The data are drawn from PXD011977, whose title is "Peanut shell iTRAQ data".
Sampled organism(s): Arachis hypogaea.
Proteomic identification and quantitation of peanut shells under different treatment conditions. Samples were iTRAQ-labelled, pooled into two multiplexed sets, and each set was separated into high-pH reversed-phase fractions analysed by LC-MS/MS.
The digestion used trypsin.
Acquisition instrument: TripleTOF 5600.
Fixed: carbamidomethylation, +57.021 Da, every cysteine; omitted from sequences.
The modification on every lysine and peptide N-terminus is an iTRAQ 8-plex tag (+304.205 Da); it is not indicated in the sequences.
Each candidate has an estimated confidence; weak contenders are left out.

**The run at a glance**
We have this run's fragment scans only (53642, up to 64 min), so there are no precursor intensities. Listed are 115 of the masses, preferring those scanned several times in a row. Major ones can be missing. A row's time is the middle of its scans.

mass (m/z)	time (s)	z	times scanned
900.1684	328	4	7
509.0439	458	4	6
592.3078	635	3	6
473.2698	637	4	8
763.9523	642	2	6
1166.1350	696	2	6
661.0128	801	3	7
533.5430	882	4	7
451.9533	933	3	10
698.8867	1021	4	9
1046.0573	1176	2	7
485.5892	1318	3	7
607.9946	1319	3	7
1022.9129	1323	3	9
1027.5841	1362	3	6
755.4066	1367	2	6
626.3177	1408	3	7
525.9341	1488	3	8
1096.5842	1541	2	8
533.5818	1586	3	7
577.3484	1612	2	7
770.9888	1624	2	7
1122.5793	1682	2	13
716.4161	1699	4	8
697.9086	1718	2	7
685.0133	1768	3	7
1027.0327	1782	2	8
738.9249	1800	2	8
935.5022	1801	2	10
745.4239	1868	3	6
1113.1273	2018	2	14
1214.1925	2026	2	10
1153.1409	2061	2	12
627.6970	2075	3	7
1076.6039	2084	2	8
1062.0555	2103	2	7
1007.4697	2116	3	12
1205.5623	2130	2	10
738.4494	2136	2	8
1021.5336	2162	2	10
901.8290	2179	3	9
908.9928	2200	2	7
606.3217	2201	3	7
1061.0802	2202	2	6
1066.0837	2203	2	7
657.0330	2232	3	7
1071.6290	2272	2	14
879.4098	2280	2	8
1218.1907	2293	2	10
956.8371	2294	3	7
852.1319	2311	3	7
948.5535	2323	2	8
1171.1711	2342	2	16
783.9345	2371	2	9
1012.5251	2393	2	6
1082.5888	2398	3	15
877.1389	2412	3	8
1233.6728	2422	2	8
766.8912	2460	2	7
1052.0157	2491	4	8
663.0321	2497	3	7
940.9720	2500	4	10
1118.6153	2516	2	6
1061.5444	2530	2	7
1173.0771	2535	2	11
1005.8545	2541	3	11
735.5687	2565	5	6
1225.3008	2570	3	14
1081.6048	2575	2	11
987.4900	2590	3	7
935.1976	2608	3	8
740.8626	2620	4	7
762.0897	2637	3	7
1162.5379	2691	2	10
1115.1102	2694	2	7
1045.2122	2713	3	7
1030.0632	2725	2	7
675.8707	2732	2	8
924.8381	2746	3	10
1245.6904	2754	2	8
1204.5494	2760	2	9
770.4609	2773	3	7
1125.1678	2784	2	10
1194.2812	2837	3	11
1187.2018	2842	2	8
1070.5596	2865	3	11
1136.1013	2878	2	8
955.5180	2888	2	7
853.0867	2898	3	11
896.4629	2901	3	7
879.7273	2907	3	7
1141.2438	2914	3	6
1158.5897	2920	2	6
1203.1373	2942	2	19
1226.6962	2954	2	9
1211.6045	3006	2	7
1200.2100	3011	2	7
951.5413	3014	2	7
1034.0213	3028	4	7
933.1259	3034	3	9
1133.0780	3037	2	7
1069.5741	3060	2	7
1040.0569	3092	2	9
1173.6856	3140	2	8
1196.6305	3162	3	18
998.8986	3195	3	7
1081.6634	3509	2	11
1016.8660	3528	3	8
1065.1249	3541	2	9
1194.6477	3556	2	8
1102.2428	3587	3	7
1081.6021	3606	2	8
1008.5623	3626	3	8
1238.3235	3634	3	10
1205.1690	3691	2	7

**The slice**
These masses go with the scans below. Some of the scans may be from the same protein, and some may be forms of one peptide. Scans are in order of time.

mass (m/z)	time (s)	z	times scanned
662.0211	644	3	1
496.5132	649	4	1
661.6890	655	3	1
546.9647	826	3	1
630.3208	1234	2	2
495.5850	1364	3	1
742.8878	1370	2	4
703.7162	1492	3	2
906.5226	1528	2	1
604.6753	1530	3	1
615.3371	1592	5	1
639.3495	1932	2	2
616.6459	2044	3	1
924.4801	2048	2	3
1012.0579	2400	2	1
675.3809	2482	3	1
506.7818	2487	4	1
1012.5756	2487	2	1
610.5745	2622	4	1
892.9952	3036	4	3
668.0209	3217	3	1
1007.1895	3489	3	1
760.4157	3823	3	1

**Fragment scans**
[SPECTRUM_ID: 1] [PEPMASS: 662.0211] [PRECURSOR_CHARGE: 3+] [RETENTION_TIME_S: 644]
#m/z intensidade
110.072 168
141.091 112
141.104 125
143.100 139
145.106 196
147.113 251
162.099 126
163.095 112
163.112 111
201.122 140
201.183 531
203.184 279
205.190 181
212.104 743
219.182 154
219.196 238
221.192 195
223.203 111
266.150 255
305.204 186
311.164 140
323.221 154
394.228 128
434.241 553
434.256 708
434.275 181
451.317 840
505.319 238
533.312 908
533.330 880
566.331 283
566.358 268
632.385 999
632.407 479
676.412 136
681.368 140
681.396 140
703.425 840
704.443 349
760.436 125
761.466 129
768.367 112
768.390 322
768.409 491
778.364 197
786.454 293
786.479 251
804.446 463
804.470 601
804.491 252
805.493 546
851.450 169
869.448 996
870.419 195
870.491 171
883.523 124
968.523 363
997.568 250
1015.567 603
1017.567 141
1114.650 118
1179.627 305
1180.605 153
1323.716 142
Marked peaks:
* 451.317 = y1
* 681.368 = y3
* 768.409 = y4
* 869.448 = y5
* 968.523 = y6
* 1179.627 = y8
* 434.256 = b1
* 533.330 = b2
* 632.385 = b3
* 703.425 = b4
* 804.470 = b5
* 1015.567 = b7
* 1114.650 = b8
* 851.450 = y5-H2O
* 786.479 = b5-H2O
* 883.523 = b6-H2O
* 997.568 = b7-H2O
* 505.319 = a2
* 201.122 = int. VT
* 212.104 = int. PN
Putative IDs:
1) EVVATPNVTSDDK via the M+1 peak: 90%
Source protein: Agenet domain-containing protein (Ahy_B09g096273, A0A444XJI9)

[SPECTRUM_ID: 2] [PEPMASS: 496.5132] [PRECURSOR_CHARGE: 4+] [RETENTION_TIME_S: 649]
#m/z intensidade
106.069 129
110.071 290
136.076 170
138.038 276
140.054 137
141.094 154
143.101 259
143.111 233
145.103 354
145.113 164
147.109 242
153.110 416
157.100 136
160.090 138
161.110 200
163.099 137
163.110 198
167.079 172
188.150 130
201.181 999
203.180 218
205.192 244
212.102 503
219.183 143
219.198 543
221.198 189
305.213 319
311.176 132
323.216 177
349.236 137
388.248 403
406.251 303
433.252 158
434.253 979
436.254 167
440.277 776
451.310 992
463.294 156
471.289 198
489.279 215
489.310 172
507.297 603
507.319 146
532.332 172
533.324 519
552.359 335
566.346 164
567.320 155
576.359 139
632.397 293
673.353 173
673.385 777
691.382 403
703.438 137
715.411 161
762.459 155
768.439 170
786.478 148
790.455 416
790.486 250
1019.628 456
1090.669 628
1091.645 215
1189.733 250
Marked peaks:
* 451.310 = y1
* 566.346 = y2
* 434.253 = b1
* 533.324 = b2
* 632.397 = b3
* 703.438 = b4
* 786.478 = b5-H2O
* 305.213 = intact tag
Putative IDs:
1) EVVATPNVTSDDK: 99%
Source protein: Agenet domain-containing protein (Ahy_B09g096273, A0A444XJI9)

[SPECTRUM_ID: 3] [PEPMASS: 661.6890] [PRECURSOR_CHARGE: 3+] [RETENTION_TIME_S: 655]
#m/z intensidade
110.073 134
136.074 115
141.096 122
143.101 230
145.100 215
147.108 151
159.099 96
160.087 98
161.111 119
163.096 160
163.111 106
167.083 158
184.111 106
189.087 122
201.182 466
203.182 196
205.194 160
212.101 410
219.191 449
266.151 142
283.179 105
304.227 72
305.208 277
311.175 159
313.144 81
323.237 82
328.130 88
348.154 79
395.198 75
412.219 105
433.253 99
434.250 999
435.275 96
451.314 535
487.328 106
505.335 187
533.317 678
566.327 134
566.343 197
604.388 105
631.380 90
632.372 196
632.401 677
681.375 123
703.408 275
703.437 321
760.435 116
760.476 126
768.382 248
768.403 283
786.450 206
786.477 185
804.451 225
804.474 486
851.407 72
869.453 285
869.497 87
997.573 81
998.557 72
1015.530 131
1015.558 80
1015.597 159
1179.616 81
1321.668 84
The same neutral mass as scan 2, in a different charge state and at about the same time. Shared peaks include that scan's b1, b2, b3, b4, y1 and y2.
Marked peaks:
* 451.314 = y1
* 566.343 = y2
* 681.375 = y3
* 768.403 = y4
* 869.453 = y5
* 1179.616 = y8
* 434.250 = b1
* 533.317 = b2
* 632.401 = b3
* 703.437 = b4
* 804.474 = b5
* 1015.558 = b7
* 786.477 = b5-H2O
* 997.573 = b7-H2O
* 998.557 = b7-NH3
* 505.335 = a2
* 604.388 = a3
* 189.087 = int. TS
* 212.101 = int. PN
* 412.219 = int. TPNV
Putative IDs:
1) EVVATPNVTSDDK: 99%
Source protein: Agenet domain-containing protein (Ahy_B09g096273, A0A444XJI9)

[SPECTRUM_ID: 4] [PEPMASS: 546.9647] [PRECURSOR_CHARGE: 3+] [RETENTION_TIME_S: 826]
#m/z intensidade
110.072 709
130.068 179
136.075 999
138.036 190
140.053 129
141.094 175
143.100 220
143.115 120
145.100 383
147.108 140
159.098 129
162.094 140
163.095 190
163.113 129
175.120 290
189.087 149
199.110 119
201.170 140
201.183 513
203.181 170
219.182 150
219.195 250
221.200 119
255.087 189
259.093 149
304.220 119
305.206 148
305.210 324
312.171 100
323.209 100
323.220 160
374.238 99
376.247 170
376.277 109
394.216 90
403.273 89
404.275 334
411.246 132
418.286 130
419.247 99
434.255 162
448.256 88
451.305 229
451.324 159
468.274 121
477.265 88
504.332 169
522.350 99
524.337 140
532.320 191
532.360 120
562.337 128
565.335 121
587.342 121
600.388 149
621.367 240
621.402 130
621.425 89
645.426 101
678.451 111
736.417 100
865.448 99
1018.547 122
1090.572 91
Marked peaks:
* 175.120 = y1
* 411.246 = y3
* 524.337 = y4
* 736.417 = y6
* 865.448 = y7
* 404.275 = b1
* 645.426 = b3
* 1018.547 = b6
* 394.216 = y3-NH3
* 1090.572 = y9-NH3
* 110.072 = immonium H
Putative IDs:
1) VQLEEDPIVHR: 99%
Source protein: a variant or close relative of PCI domain-containing protein (Ahy_A10g048042, A0A445B439)

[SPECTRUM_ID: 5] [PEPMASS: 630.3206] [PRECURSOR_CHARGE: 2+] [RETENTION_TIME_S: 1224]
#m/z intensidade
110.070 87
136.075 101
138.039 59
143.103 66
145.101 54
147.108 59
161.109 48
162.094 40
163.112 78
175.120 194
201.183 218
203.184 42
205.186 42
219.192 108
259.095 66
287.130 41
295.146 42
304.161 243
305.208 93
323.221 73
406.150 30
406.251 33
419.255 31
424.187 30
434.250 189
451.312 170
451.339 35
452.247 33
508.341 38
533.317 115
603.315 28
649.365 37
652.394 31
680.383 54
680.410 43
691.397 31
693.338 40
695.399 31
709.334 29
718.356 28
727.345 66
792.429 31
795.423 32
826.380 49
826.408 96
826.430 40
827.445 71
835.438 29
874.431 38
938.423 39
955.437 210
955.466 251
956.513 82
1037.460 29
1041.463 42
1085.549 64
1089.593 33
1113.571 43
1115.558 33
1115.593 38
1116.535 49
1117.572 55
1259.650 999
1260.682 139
Marked peaks:
* 175.120 = y1
* 304.161 = y2
* 727.345 = y5
* 826.408 = y6
* 434.250 = b1
* 533.317 = b2
* 680.383 = b3
* 827.445 = b4
* 956.513 = b5
* 1085.549 = b6
* 287.130 = y2-NH3
* 709.334 = y5-H2O
* 652.394 = a3
* 1259.650 = p
* 424.187 = int. FFE
Putative IDs:
1) EVFFEER: 98%
Source protein: Calreticulin (Ahy_B03g068215, A0A445A8Z7)

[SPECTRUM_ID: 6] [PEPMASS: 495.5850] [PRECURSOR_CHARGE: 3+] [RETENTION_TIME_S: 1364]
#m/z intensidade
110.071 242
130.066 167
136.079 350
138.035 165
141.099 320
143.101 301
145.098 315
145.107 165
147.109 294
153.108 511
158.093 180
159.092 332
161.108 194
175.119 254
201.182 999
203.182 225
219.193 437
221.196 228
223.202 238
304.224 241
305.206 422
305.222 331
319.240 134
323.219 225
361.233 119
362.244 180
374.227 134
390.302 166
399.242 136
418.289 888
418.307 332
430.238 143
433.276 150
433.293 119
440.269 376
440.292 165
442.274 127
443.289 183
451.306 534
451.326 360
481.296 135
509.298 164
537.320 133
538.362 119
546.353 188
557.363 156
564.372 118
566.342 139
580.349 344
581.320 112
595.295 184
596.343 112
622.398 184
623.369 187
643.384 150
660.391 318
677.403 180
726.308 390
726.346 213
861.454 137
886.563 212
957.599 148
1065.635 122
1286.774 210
Marked peaks:
* 175.119 = y1
* 595.295 = y4
* 418.289 = b1
* 546.353 = b2
* 660.391 = b3
* 158.093 = y1-NH3
* 643.384 = b3-NH3
* 390.302 = a1
Putative IDs:
1) IQNVMEQYR: 90%
Source protein: Cell division cycle 5-like protein (Ahy_A02g007677, A0A445EDG4)

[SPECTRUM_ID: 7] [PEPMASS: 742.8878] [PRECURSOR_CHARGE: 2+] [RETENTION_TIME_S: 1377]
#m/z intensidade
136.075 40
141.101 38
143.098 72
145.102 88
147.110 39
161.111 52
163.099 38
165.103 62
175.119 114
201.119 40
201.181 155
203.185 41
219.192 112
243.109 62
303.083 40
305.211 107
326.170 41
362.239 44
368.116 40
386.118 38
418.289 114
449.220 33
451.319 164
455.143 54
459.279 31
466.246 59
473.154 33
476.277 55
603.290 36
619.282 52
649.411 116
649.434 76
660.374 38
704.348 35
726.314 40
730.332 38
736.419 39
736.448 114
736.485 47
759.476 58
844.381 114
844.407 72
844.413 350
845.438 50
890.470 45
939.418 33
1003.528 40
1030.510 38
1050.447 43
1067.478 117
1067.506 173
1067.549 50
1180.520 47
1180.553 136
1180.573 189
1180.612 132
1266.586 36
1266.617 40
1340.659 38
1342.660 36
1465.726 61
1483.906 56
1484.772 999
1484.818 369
Marked peaks:
* 175.119 = y1
* 466.246 = y3
* 726.314 = y5
* 939.418 = y7
* 1067.506 = y8
* 418.289 = b1
* 759.476 = b4
* 449.220 = y3-NH3
* 1050.447 = y8-NH3
* 136.075 = immonium Y
* 305.211 = intact tag
Putative IDs:
1) IQNVMEQYR: 90%
Source protein: Cell division cycle 5-like protein (Ahy_A02g007677, A0A445EDG4)

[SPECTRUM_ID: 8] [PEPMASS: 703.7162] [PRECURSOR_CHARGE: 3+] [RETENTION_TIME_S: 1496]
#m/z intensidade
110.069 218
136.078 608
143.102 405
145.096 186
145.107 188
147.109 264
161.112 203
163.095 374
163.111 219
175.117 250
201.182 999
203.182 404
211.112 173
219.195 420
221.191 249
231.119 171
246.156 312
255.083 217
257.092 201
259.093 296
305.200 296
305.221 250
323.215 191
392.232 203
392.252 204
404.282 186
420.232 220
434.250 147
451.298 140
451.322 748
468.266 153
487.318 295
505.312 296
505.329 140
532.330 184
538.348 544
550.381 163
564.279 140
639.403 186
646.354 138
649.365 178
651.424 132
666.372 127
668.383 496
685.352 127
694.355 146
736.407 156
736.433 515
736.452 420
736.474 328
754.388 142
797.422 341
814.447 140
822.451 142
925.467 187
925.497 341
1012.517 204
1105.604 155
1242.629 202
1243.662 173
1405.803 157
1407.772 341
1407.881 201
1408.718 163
Marked peaks:
* 451.322 = y1
* 538.348 = y2
* 639.403 = y3
* 736.452 = y4
* 392.252 = b1
* 505.329 = b2
* 668.383 = b3
* 797.422 = b4
* 925.497 = b5
* 1012.517 = b6
* 487.318 = b2-H2O
* 1242.629 = b8-H2O
* 136.078 = immonium Y
Putative IDs:
1) SLYEQSFTIPTSK: 99%
Source protein: Dipeptidyl peptidase (Ahy_A08g038010, A0A445BSD1)

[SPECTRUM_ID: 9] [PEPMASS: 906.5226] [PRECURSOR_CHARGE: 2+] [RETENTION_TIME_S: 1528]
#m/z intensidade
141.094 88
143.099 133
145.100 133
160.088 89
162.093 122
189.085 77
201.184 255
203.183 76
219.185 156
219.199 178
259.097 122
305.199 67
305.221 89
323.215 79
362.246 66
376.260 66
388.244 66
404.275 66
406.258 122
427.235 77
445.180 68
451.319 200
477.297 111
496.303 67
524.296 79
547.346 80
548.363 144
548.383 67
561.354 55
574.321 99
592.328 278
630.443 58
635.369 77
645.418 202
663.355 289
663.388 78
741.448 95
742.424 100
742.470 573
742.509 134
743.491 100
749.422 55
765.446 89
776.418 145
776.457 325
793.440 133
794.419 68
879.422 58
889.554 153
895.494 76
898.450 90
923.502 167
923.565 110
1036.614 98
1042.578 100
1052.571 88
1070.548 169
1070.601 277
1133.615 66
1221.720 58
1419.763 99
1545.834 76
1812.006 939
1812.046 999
Marked peaks:
* 451.319 = y1
* 548.363 = y2
* 645.418 = y3
* 742.470 = y4
* 889.554 = y5
* 1036.614 = y6
* 406.258 = b1
* 477.297 = b2
* 592.328 = b3
* 663.355 = b4
* 776.457 = b5
* 923.502 = b6
* 1070.601 = b7
* 574.321 = b3-H2O
* 1052.571 = b7-H2O
* 635.369 = a4
* 1812.046 = p
Putative IDs:
1) TADAIFFPPPK: 99%
Source protein: Cupin type-1 domain-containing protein (Ahy_B08g094160, A0A444Y8A4)

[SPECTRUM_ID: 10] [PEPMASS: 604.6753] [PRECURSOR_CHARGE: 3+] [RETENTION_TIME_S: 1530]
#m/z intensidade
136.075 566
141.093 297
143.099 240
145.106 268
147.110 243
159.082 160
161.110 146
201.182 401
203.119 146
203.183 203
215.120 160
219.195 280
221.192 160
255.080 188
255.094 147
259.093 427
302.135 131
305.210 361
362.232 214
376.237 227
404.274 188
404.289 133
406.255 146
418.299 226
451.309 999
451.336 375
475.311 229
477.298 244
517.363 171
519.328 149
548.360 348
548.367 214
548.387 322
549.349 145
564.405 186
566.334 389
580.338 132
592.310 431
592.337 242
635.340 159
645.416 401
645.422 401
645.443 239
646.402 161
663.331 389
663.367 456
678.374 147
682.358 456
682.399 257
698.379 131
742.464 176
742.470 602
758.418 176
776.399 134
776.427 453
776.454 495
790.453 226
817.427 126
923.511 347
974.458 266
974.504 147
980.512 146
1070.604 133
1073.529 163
Same neutral mass as scan 9, in a different charge state and at about the same time. Shared peaks include that scan's b1, b2, b4, b5, b6, y2, y3 and y4.
Marked peaks:
* 548.367 = y2
* 645.422 = y3
* 742.470 = y4
* 406.255 = b1
* 477.298 = b2
* 663.367 = b4
* 776.454 = b5
* 923.511 = b6
* 305.210 = intact tag
Putative IDs:
1) TADAIFFPPPK: 99%
Source protein: Cupin type-1 domain-containing protein (Ahy_B08g094160, A0A444Y8A4)

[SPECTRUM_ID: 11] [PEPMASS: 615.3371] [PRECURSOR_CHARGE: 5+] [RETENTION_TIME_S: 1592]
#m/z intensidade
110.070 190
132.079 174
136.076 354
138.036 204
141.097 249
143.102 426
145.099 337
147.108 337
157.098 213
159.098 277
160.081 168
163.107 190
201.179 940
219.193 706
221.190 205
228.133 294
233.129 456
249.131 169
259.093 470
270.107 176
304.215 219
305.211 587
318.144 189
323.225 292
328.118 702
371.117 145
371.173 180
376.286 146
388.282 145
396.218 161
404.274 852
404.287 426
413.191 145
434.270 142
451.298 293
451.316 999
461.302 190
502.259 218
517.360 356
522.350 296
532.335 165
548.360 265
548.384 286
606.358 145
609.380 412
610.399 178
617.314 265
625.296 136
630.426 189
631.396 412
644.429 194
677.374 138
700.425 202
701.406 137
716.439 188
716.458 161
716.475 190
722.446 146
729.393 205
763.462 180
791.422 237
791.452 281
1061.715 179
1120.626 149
Marked peaks:
* 451.316 = y1
* 522.350 = y2
* 609.380 = y3
* 532.335 = y9+++
* 404.287 = b1
* 517.360 = b2
* 631.396 = b3
* 791.452 = b4
* 376.286 = a1
* 318.144 = int. PYG
* 716.458 = int. PSVK
* 136.076 = immonium Y
* 305.211 = intact tag
Putative IDs:
1) VLNCPYGSPSVKPDDLLSAK: 90%
Source protein: SSD domain-containing protein (Ahy_B07g088955, A0A444YG35)

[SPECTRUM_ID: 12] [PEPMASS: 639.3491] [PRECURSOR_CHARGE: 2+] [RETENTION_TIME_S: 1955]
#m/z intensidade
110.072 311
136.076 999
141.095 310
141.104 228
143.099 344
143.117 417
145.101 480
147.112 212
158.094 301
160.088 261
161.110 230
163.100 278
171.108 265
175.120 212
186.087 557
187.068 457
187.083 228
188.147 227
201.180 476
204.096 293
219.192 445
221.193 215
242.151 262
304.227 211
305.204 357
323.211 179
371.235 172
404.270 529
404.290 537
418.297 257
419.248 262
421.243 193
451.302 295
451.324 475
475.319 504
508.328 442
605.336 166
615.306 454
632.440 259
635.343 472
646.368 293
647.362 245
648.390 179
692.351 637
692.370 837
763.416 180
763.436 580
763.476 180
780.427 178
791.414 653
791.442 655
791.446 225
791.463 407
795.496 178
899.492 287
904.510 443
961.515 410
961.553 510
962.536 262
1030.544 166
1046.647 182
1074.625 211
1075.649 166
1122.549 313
Marked peaks:
* 204.096 = y2
* 475.319 = b2
* 635.343 = b3
* 692.370 = b4
* 791.442 = b5
* 904.510 = b6
* 961.553 = b7
* 1074.625 = b8
* 186.087 = y2-H2O
* 187.068 = y2-NH3
Putative IDs:
1) VACGVIGLQG: 99%
Source protein: Superoxide dismutase [Cu-Zn] (Ahy_A06g027455, A0A445CNQ2)

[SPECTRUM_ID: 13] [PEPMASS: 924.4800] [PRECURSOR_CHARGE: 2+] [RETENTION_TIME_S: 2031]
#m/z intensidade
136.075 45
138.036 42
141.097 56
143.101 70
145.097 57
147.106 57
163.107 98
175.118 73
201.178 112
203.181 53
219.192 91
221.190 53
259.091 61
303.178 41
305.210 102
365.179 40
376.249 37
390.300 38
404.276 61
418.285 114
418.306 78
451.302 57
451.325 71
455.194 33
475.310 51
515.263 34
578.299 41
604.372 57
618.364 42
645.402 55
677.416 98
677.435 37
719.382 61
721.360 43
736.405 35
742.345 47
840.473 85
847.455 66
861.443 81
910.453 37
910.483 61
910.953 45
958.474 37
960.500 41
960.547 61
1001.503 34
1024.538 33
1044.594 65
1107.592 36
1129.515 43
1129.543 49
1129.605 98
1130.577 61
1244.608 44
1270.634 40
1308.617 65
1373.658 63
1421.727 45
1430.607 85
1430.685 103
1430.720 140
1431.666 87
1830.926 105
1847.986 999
Marked peaks:
* 175.118 = y1
* 303.178 = y2
* 578.299 = y4
* 1001.503 = y7
* 1244.608 = y9
* 1373.658 = y10
* 1430.685 = y11
* 475.310 = b2
* 604.372 = b3
* 719.382 = b4
* 847.455 = b5
* 960.547 = b6
* 1107.592 = b7
* 390.300 = a1
* 136.075 = immonium Y
Putative IDs:
1) IGEDQLFYFQQR: 99%
Source protein: Uncharacterized protein (Ahy_A06g030077, A0A445CV56)

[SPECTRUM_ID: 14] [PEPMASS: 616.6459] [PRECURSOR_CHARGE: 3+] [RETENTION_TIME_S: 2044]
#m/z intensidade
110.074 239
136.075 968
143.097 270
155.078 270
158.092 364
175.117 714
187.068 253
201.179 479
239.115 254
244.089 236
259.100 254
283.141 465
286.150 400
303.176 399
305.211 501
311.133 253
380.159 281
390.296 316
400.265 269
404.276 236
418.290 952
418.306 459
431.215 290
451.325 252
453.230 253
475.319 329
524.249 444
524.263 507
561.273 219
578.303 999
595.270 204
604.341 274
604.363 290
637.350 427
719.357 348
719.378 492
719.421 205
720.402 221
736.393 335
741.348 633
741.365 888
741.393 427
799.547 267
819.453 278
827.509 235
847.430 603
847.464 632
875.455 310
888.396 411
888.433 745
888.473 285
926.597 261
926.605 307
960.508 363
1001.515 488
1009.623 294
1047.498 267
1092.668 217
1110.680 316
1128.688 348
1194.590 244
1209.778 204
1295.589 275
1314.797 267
The same neutral mass as scan 13, in a different charge state and at about the same time. The peaks in common include scan 13's b2, b3, b4, y1, y2, y4 and y7.
Marked peaks:
* 175.117 = y1
* 303.176 = y2
* 578.303 = y4
* 741.365 = y5
* 888.433 = y6
* 1001.515 = y7
* 418.290 = b1
* 475.319 = b2
* 604.363 = b3
* 719.378 = b4
* 847.430 = b5
* 960.508 = b6
* 158.092 = y1-NH3
* 286.150 = y2-NH3
* 561.273 = y4-NH3
* 390.296 = a1
* 819.453 = a5
* 136.075 = immonium Y
* 305.211 = intact tag
Putative IDs:
1) IGEDQLFYFQQR: 99%
Source protein: Uncharacterized protein (Ahy_A06g030077, A0A445CV56)

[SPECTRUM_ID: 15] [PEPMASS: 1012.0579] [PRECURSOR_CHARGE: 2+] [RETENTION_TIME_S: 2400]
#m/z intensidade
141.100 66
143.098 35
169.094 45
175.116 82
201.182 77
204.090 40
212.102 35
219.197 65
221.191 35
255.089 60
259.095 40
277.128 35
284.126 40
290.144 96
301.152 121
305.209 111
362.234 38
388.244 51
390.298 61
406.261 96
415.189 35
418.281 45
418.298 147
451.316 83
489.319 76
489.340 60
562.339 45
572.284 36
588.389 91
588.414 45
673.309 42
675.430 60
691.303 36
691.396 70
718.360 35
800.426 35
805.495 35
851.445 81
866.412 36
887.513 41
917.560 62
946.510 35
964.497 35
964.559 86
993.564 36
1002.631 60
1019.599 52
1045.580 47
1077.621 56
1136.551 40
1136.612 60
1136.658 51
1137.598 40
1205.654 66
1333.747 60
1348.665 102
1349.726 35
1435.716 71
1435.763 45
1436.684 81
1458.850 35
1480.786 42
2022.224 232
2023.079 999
Marked peaks:
* 175.116 = y1
* 290.144 = y2
* 718.360 = y6
* 1136.612 = y10
* 1348.665 = y12
* 1435.716 = y13
* 418.298 = b1
* 489.340 = b2
* 588.414 = b3
* 675.430 = b4
* 887.513 = b6
* 1045.580 = b8
* 390.298 = a1
Putative IDs:
1) IAVSPDGTFLLTVDDR: 99%
Source protein: Small-subunit processome Utp12 domain-containing protein (Ahy_B08g092208, A0A444Y3F3)

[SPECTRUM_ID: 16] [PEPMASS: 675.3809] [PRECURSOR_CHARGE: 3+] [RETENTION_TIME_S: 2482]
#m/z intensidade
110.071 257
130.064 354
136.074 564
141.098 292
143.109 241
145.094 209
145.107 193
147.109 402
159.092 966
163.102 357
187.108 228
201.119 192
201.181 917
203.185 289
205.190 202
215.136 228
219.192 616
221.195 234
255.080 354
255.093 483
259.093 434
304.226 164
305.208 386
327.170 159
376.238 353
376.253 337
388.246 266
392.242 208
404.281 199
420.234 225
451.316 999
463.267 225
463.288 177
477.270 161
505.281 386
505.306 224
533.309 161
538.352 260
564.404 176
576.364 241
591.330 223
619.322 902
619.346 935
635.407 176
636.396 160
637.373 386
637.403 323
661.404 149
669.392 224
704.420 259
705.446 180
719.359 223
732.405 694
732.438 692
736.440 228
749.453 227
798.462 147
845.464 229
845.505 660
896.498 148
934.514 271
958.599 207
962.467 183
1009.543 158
Marked peaks:
* 451.316 = y1
* 637.403 = y2
* 1009.543 = y6
* 505.281 = y6++
* 376.253 = b1
* 619.346 = b3
* 732.405 = b4
* 845.505 = b5
* 958.599 = b6
* 591.330 = a3
* 669.392 = p-H2O+++
* 159.092 = immonium W
Putative IDs:
1) AENLLLGSDGLWK: 99%
Source protein: non-specific serine/threonine protein kinase (Ahy_B08g090914, A0A444Y0U7)

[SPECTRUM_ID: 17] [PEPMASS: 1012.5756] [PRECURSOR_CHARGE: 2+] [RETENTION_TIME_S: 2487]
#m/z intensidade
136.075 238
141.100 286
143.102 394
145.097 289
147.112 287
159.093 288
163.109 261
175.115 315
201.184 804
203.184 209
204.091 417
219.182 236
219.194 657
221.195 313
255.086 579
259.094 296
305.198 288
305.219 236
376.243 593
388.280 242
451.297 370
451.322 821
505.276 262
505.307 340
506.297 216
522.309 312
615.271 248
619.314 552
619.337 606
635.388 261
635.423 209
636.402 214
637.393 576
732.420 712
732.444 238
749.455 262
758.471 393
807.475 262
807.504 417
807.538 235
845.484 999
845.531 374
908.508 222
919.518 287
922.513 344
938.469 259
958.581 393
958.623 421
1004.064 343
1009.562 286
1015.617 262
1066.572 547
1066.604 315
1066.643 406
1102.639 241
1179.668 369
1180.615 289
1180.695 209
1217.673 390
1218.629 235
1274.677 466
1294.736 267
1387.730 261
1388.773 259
Same neutral mass as scan 16, in a different charge state and at about the same time. Shared peaks include scan 16's b1, b3, b4, b6, y1, y2, y6 and y6++.
Marked peaks:
* 451.322 = y1
* 637.393 = y2
* 807.504 = y4
* 922.513 = y5
* 1009.562 = y6
* 505.276 = y6++
* 1066.572 = y7
* 1179.668 = y8
* 376.243 = b1
* 619.337 = b3
* 732.420 = b4
* 958.581 = b6
* 1015.617 = b7
* 1102.639 = b8
* 1217.673 = b9
* 1274.677 = b10
* 1004.064 = p-NH3++
* 159.093 = immonium W
Putative IDs:
1) AENLLLGSDGLWK: 99%
Source protein: non-specific serine/threonine protein kinase (Ahy_B08g090914, A0A444Y0U7)

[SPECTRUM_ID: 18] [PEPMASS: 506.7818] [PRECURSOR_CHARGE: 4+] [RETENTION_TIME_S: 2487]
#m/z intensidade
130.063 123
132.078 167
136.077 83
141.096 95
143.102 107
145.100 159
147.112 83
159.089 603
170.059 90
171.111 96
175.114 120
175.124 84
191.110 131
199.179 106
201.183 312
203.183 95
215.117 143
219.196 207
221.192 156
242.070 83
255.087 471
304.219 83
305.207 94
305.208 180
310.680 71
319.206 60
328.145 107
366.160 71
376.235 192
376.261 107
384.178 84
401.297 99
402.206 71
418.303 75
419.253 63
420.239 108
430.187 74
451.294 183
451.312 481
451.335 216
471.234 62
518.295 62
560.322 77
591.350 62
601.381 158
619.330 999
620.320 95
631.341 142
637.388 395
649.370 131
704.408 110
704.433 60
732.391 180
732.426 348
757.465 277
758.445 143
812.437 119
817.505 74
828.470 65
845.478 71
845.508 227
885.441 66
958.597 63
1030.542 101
The same neutral mass as scan 16, in a different charge state and at about the same time. Shared peaks include that scan's b5, b6, y1 and y2.
Marked peaks:
* 451.312 = y1
* 637.388 = y2
* 319.206 = y2++
* 619.330 = b3
* 732.426 = b4
* 845.508 = b5
* 958.597 = b6
* 828.470 = b5-NH3
* 591.350 = a3
* 704.433 = a4
* 159.089 = immonium W
Putative IDs:
1) AENLLLGSDGLWK: 99%
Source protein: non-specific serine/threonine protein kinase (Ahy_B08g090914, A0A444Y0U7)

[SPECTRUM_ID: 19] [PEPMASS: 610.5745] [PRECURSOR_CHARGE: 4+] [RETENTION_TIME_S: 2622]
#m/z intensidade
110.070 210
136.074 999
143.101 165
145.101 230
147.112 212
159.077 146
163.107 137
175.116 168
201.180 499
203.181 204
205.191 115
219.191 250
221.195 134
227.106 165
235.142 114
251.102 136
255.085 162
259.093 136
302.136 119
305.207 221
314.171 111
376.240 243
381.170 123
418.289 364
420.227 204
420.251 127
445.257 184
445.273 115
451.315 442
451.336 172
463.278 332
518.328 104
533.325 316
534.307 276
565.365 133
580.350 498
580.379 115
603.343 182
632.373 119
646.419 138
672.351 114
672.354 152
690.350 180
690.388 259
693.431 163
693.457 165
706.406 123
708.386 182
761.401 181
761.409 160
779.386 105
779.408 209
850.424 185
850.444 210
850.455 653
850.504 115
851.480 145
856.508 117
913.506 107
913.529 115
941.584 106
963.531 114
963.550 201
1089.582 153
Marked peaks:
* 451.315 = y1
* 580.350 = y2
* 693.457 = y3
* 856.508 = y4
* 913.529 = y5
* 463.278 = b2
* 708.386 = b5
* 779.408 = b6
* 850.455 = b7
* 963.550 = b8
* 420.251 = y4-NH3++
* 445.273 = b2-H2O
* 603.343 = b4-H2O
* 761.409 = b6-H2O
* 302.136 = int. VSD
* 136.074 = immonium Y
Putative IDs:
1) ASASSAALVSDYVGYLEK: 99%
Source protein: Uncharacterized protein (Ahy_A07g033568, A0A445C9V3)

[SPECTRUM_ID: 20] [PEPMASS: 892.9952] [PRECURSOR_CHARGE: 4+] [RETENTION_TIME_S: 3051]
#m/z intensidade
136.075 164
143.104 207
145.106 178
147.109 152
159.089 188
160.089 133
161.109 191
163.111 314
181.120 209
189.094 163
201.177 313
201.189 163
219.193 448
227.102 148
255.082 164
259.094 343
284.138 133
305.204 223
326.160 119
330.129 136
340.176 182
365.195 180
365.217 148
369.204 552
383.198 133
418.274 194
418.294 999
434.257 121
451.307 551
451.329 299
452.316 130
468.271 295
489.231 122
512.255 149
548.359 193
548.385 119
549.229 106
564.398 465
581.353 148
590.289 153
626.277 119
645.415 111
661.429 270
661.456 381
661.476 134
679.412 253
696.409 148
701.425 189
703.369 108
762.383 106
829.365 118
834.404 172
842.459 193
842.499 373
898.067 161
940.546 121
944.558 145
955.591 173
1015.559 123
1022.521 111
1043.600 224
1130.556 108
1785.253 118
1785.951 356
Marked peaks:
* 564.398 = y2
* 661.456 = y3
* 418.294 = b1
* 701.425 = b3
* 136.075 = immonium Y
* 159.089 = immonium W
Putative IDs:
1) IPWIDNPEFEDDPDLYVLKPIK: 60%
Source protein: Calreticulin (Ahy_B03g068215, A0A445A8Z7), if the peptide is right

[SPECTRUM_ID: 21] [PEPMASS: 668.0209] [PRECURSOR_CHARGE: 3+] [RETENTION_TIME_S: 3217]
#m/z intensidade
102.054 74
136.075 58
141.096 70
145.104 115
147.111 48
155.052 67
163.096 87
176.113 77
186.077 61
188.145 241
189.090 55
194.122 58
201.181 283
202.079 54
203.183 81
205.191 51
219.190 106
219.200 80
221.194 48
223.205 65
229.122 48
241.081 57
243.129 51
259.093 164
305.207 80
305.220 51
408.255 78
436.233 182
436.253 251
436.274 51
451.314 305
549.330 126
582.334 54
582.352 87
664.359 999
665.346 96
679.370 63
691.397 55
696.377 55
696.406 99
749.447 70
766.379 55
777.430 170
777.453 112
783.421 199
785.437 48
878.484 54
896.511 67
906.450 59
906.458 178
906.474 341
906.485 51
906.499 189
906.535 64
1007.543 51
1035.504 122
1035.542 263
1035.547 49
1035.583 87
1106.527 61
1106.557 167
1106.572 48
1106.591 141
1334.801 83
Marked peaks:
* 451.314 = y1
* 582.352 = y2
* 696.406 = y3
* 783.421 = y4
* 896.511 = y5
* 436.253 = b1
* 549.330 = b2
* 664.359 = b3
* 777.453 = b4
* 906.485 = b5
* 1035.542 = b6
* 1106.572 = b7
* 679.370 = y3-NH3
* 408.255 = a1
* 749.447 = a4
* 102.054 = immonium E
Putative IDs:
1) MLDLEEAISNMK: 99%
Source protein: Folylpolyglutamate synthase (Ahy_B07g087795, A0A444YCZ4)

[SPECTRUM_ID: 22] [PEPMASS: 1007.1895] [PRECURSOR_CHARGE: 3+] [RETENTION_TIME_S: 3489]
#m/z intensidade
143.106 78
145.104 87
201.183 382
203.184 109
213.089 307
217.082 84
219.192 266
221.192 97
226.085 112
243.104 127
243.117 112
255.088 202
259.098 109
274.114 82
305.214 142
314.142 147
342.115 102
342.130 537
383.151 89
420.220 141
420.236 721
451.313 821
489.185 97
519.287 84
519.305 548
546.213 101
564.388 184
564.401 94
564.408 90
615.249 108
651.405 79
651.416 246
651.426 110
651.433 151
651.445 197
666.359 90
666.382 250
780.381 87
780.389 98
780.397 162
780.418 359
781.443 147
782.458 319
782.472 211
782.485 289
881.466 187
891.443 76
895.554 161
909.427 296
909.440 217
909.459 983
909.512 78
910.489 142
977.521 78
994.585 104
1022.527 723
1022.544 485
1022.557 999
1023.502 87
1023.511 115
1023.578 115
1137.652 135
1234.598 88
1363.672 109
Marked peaks:
* 451.313 = y1
* 564.401 = y2
* 651.433 = y3
* 782.472 = y4
* 895.554 = y5
* 1137.652 = y7
* 420.236 = b1
* 519.305 = b2
* 666.382 = b3
* 780.418 = b4
* 909.459 = b5
* 1022.544 = b6
* 1363.672 = b9
* 891.443 = b5-H2O
* 881.466 = a5
* 342.130 = int. PDE
* 546.213 = int. PDEFG
* 305.214 = intact tag
Putative IDs:
1) DVFNELPDEFGSEVNQLMSLK: 99%
Source protein: Uncharacterized protein (Ahy_A06g030077, A0A445CV56)

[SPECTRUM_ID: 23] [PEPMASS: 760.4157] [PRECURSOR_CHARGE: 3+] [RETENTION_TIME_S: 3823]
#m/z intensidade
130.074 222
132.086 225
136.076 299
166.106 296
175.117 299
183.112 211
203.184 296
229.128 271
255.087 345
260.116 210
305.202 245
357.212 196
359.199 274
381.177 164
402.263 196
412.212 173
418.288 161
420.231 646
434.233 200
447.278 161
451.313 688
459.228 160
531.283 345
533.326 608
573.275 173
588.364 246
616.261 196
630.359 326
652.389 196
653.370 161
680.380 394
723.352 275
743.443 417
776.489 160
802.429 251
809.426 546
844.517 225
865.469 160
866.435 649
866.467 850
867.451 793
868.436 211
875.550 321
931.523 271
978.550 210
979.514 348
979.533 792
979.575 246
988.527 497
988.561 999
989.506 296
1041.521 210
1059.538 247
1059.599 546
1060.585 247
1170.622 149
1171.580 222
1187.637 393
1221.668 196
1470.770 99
Marked peaks:
* 175.117 = y1
* 531.283 = y4
* 630.359 = y5
* 743.443 = y6
* 931.523 = y8
* 988.527 = y9
* 1059.599 = y10
* 1187.637 = y11
* 533.326 = b2
* 680.380 = b3
* 809.426 = b4
* 866.467 = b5
* 979.533 = b6
* 1170.622 = y11-NH3
* 865.469 = y16-NH3++
* 652.389 = a3
Putative IDs:
1) DLFEGILQAGSTIVENLR: 99%
Source protein: Uncharacterized protein (Ahy_A07g033568, A0A445C9V3)

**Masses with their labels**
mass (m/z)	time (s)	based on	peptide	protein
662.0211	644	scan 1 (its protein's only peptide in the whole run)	EVVATPNVTSDDK via the M+1 peak	Agenet domain-containing protein (A0A444XJI9) (rests on one peptide)
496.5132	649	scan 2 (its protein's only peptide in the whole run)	EVVATPNVTSDDK	Agenet domain-containing protein (A0A444XJI9) (rests on one peptide)
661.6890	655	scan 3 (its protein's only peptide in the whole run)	EVVATPNVTSDDK	Agenet domain-containing protein (A0A444XJI9) (rests on one peptide)
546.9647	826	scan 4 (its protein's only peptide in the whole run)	VQLEEDPIVHR	a variant or close relative of PCI domain-containing protein (A0A445B439) (rests on one peptide)
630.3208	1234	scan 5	EVFFEER	Calreticulin (A0A445A8Z7)
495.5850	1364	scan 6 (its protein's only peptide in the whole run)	IQNVMEQYR	Cell division cycle 5-like protein (A0A445EDG4) (rests on one peptide)
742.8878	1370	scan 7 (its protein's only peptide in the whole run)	IQNVMEQYR	Cell division cycle 5-like protein (A0A445EDG4) (rests on one peptide)
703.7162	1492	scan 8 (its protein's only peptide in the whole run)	SLYEQSFTIPTSK	Dipeptidyl peptidase (A0A445BSD1) (rests on one peptide)
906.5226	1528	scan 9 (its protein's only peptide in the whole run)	TADAIFFPPPK	Cupin type-1 domain-containing protein (A0A444Y8A4) (rests on one peptide)
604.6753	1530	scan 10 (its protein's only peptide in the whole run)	TADAIFFPPPK	Cupin type-1 domain-containing protein (A0A444Y8A4) (rests on one peptide)
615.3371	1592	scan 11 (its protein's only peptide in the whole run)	VLNCPYGSPSVKPDDLLSAK	SSD domain-containing protein (A0A444YG35) (rests on one peptide)
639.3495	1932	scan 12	VACGVIGLQG	Superoxide dismutase [Cu-Zn] (A0A445CNQ2)
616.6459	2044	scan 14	IGEDQLFYFQQR	Uncharacterized protein (A0A445CV56)
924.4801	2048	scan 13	IGEDQLFYFQQR	Uncharacterized protein (A0A445CV56)
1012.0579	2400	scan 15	IAVSPDGTFLLTVDDR	Small-subunit processome Utp12 domain-containing protein (A0A444Y3F3)
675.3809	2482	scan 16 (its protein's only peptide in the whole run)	AENLLLGSDGLWK	non-specific serine/threonine protein kinase (A0A444Y0U7) (rests on one peptide)
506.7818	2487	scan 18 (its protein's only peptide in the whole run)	AENLLLGSDGLWK	non-specific serine/threonine protein kinase (A0A444Y0U7) (rests on one peptide)
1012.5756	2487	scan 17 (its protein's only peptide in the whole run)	AENLLLGSDGLWK	non-specific serine/threonine protein kinase (A0A444Y0U7) (rests on one peptide)
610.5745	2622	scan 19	ASASSAALVSDYVGYLEK	Uncharacterized protein (A0A445C9V3)
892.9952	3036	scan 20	IPWIDNPEFEDDPDLYVLKPIK (uncertain)	Calreticulin (A0A445A8Z7), if the peptide is right
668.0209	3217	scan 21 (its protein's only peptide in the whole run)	MLDLEEAISNMK	Folylpolyglutamate synthase (A0A444YCZ4) (rests on one peptide)
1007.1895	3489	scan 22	DVFNELPDEFGSEVNQLMSLK	Uncharacterized protein (A0A445CV56)
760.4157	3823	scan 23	DLFEGILQAGSTIVENLR	Uncharacterized protein (A0A445C9V3)

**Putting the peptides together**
- Scans 13, 14 and 22: 2 peptides of Uncharacterized protein (Ahy_A06g030077, A0A445CV56). These scans cover residues 495-506 and 524-544 of its 550 residues.
- Scans 19 and 23: 2 peptides of Uncharacterized protein (Ahy_A07g033568, A0A445C9V3). These scans cover residues 567-584 and 1977-1994 of its 2263 residues.